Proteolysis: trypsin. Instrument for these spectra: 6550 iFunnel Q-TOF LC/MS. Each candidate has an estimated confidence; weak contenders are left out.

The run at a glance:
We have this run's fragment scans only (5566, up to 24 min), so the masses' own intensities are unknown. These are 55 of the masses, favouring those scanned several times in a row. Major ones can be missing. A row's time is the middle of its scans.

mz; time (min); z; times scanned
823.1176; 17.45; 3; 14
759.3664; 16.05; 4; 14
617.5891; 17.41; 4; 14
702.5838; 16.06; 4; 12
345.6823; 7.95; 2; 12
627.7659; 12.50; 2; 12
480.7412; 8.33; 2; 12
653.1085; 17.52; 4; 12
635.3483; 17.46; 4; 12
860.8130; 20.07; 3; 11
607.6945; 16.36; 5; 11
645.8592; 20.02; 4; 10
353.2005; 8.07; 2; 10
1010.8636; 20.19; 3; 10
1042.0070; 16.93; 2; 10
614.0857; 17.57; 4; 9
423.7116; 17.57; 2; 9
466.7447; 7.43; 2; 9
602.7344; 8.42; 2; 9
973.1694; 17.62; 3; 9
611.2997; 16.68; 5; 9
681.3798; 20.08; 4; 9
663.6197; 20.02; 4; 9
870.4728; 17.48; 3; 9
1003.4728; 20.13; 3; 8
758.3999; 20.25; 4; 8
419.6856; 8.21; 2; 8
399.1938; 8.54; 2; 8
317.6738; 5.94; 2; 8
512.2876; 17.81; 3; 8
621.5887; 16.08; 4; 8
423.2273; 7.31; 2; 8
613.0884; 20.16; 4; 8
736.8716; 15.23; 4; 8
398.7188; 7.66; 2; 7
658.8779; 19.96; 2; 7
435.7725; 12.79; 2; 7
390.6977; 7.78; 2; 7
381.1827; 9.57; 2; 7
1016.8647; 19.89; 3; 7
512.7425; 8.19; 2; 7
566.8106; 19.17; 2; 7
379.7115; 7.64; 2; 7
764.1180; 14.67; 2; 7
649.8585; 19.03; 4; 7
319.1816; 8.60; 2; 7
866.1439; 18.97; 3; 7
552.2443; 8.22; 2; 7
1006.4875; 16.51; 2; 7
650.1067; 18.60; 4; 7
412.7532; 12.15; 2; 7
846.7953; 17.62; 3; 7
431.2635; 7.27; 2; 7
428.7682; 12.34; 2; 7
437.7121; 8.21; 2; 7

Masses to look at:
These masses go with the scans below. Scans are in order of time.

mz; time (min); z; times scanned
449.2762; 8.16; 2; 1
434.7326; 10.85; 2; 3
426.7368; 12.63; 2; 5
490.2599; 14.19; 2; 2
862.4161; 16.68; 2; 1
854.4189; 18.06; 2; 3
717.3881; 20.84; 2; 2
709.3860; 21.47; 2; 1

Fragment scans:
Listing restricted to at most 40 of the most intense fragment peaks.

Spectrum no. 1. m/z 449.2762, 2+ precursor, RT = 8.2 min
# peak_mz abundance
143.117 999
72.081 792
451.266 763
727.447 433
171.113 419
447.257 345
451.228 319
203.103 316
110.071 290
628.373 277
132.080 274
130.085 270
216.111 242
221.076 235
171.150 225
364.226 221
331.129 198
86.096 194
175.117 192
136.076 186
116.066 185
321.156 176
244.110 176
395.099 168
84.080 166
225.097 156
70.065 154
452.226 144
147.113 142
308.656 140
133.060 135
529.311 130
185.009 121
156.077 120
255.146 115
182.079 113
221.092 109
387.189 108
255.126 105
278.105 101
Peptide: AVVVRPEK
ID confidence: 0.90
Fragment annotation:
a2	143.117
immonium V	72.081
y6	727.447
b2	171.113
y5	628.373
y1-NH3	130.085
y6++	364.226
immonium K-NH3	84.080
immonium P	70.065
y1	147.113
y4	529.311

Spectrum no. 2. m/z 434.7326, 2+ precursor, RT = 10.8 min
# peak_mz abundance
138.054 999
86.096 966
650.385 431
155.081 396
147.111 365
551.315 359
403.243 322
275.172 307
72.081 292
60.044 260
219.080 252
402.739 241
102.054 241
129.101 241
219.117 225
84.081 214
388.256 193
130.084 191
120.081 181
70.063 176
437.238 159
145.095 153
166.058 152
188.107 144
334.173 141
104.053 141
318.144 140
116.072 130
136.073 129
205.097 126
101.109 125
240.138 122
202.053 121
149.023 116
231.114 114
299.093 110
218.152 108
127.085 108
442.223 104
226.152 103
Peptide: AM(+15.99)VYLGAK
ID confidence: 0.99
Fragment annotation:
immonium L/I	86.096
y6	650.385
b2-CH4SO	155.081
y1	147.111
y5	551.315
y3	275.172
immonium V	72.081
b2	219.080
y1-H2O	129.101
immonium K-NH3	84.081
y4	388.256
YLG internal	334.173
immonium M	104.053
b3	318.144
immonium Y	136.073
y2	218.152

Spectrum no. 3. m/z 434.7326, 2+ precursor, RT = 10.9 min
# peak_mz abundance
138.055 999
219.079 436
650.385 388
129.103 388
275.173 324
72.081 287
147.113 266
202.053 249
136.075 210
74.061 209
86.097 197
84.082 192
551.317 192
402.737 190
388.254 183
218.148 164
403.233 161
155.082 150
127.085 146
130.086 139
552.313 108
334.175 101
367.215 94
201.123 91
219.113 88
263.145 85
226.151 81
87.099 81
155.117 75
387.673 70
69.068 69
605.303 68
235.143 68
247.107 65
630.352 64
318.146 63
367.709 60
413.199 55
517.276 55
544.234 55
The same precursor as scan 2 and at about the same time. Recurring here: scan 2's b2, b3, y1, y2, y3, y4, y5 and y6.
Peptide: AM(+15.99)VYLGAK
ID confidence: 0.99
Fragment annotation:
b2	219.079
y6	650.385
y1-H2O	129.103
y3	275.173
immonium V	72.081
y1	147.113
immonium Y	136.075
immonium L/I	86.097
y5	551.317
y4	388.254
y2	218.148
b2-CH4SO	155.082
y1-NH3	130.086
YLG internal	334.175
y2-NH3	201.123
b3	318.146

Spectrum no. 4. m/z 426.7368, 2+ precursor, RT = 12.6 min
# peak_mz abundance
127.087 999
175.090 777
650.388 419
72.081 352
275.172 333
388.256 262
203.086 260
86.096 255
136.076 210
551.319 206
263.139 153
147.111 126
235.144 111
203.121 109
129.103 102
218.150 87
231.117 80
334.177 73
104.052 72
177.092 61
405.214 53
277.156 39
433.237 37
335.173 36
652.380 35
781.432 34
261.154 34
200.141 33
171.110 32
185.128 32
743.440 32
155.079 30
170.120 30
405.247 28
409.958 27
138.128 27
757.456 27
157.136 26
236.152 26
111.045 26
Relative to scan 2, the neutral mass is about 15.99 Da lighter. The peaks in common include scan 2's y1, y2, y3, y4, y5 and y6. Shifted by that mass: scan 2's b2 to 203.086.
Peptide: AMVYLGAK
ID confidence: 0.99
Fragment annotation:
a2	175.090
y6	650.388
immonium V	72.081
y3	275.172
y4	388.256
b2	203.086
immonium L/I	86.096
immonium Y	136.076
y5	551.319
VY internal	263.139
y1	147.111
VY-CO internal	235.144
MV-CO internal	203.121
y1-H2O	129.103
y2	218.150
MV internal	231.117
YLG internal	334.177
immonium M	104.052
YLGA internal	405.214
YL internal	277.156
y7	781.432
y2-H2O	200.141

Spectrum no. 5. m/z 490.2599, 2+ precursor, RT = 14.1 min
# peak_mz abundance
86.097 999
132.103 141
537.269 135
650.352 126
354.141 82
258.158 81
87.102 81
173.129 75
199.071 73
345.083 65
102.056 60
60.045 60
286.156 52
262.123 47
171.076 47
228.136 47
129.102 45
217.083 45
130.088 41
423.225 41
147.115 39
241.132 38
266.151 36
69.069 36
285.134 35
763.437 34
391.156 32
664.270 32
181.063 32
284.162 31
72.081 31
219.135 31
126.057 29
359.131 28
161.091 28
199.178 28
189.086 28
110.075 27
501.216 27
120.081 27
Peptide: ESIINFEK
ID confidence: 0.99
Fragment annotation:
immonium L/I	86.097
y4	537.269
y5	650.352
immonium L/I M+1	87.102
b2-H2O	199.071
a1	102.056
immonium S	60.045
IN internal	228.136
y1-H2O	129.102
b2	217.083
y1-NH3	130.088
y3	423.225
y1	147.115
y6	763.437
a2	189.086
immonium F	120.081

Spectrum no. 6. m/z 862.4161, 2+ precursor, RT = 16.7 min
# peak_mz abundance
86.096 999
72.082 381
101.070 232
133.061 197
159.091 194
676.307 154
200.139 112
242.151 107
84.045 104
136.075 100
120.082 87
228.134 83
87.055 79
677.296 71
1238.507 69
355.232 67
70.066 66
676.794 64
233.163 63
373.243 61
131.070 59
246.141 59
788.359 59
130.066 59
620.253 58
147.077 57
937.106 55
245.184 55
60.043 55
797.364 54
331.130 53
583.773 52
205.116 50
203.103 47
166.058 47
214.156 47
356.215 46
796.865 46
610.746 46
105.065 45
Peptide: ADLHVDM(+15.99)GPDGNLQLL
ID confidence: 0.55
Fragment annotation:
immonium L/I	86.096
immonium V	72.082
immonium Q	101.070
b13++	676.307
NL-CO internal	200.139
LQ internal	242.151
immonium Q-NH3	84.045
NL internal	228.134
immonium N	87.055
b12	1238.507
y3-H2O	355.232
immonium P	70.066
y3	373.243
b15-NH3++	788.359
y2	245.184
b15++ M+1	797.364
LQ-CO internal	214.156
y3-NH3	356.215
b15++	796.865
b12-H2O++	610.746

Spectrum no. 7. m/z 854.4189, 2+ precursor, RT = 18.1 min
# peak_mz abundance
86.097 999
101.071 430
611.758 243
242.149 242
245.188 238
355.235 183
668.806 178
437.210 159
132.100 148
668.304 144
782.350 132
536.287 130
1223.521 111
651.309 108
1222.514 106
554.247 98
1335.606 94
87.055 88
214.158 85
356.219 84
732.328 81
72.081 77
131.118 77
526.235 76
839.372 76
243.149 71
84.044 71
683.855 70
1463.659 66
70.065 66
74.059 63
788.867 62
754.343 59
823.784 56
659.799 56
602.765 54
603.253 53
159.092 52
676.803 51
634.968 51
Peptide: ADLHVDMGPDGNLQLL
ID confidence: 0.99
Fragment annotation:
immonium L/I	86.097
immonium Q	101.071
b12++	611.758
LQ internal	242.149
y2	245.188
y3-H2O	355.235
b13++ M+1	668.806
b4	437.210
y1	132.100
b13++	668.304
b7	782.350
b5	536.287
b12 M+1	1223.521
b6	651.309
b12	1222.514
b13	1335.606
immonium N	87.055
y3-NH3	356.219
b14++	732.328
immonium V	72.081
b10++	526.235
b8	839.372
immonium Q-NH3	84.044
b14	1463.659
immonium P	70.065
b15++	788.867
b13-NH3++	659.799
b12-H2O++	602.765
b12-NH3++	603.253

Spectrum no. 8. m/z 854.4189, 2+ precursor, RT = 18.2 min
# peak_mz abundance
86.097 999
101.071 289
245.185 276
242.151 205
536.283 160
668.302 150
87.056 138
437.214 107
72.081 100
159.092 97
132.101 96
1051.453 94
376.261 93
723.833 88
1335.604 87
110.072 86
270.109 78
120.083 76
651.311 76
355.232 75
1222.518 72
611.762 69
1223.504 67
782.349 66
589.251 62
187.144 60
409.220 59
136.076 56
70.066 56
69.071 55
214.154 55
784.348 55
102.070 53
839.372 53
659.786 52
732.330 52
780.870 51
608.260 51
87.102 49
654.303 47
The same precursor as scan 7 and at about the same time. Shared peaks include scan 7's b8, b12, b12++, b13, b13++, b14++, y1 and y2.
Peptide: ADLHVDMGPDGNLQLL
ID confidence: 0.99
Fragment annotation:
immonium L/I	86.097
immonium Q	101.071
y2	245.185
LQ internal	242.151
b5	536.283
b13++	668.302
immonium N	87.056
b4	437.214
immonium V	72.081
y1	132.101
b10	1051.453
b13	1335.604
immonium H	110.072
GPD internal	270.109
b6	651.311
y3-H2O	355.232
b12	1222.518
b12++	611.762
b7	782.349
a4	409.220
immonium P	70.066
LQ-CO internal	214.154
b8	839.372
b13-NH3++	659.786
b14++	732.330
immonium L/I M+1	87.102

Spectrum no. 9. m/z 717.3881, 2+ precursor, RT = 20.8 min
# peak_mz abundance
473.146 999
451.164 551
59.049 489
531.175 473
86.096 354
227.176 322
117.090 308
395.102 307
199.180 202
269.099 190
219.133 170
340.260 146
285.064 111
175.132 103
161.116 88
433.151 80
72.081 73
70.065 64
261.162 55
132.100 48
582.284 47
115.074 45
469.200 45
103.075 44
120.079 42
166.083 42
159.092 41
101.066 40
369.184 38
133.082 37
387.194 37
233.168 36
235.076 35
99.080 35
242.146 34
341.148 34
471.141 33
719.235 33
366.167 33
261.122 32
Peptide: LLLFPNEQLM(+15.99)SL
ID confidence: 0.45
Fragment annotation:
immonium L/I	86.096
b2	227.176
a2	199.180
y2	219.133
b3	340.260
immonium P	70.065
y1	132.100
PNEQL internal	582.284
PNEQ internal	469.200
immonium F	120.079
y3	366.167

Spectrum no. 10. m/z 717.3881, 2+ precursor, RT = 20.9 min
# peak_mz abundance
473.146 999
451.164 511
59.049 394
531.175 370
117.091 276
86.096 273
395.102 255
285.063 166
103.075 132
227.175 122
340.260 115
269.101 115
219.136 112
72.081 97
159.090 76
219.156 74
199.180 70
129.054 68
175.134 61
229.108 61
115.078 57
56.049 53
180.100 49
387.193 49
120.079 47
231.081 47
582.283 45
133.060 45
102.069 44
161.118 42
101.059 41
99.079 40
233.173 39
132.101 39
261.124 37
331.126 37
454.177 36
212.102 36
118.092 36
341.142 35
Peptide: LLLFPNEQLM(+15.99)SL
ID confidence: 0.25
Fragment annotation:
immonium L/I	86.096
b2	227.175
b3	340.260
y2	219.136
a2	199.180
immonium F	120.079
y1	132.101

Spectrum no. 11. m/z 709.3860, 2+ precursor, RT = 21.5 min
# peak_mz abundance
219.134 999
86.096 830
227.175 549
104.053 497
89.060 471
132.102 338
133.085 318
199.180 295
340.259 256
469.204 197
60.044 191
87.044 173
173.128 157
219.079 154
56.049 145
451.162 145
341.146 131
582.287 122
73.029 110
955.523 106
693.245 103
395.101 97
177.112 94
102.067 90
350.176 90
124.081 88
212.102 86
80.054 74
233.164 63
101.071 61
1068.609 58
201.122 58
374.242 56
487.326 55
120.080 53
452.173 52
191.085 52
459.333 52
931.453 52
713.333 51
Peptide: LLLFPNEQLMSL
ID confidence: 0.90
Fragment annotation:
y2	219.134
immonium L/I	86.096
b2	227.175
immonium M	104.053
y1	132.102
a2	199.180
b3	340.259
PNEQ internal	469.204
immonium S	60.044
MS internal	219.079
PNE internal	341.146
PNEQL internal	582.287
b8	955.523
y3	350.176
PN internal	212.102
immonium Q	101.071
b9	1068.609
y2-H2O	201.122
LLF internal	374.242
b4	487.326
immonium F	120.080
MS-CO internal	191.085
a4	459.333
y8	931.453

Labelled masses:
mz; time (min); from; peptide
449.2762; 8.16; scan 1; AVVVRPEK
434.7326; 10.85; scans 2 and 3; AM(+15.99)VYLGAK
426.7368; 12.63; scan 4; AMVYLGAK
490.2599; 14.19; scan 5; ESIINFEK
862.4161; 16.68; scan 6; ADLHVDM(+15.99)GPDGNLQLL (uncertain)
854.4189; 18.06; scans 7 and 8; ADLHVDMGPDGNLQLL
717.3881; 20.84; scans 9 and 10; LLLFPNEQLM(+15.99)SL (only a guess)
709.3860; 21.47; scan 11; LLLFPNEQLMSL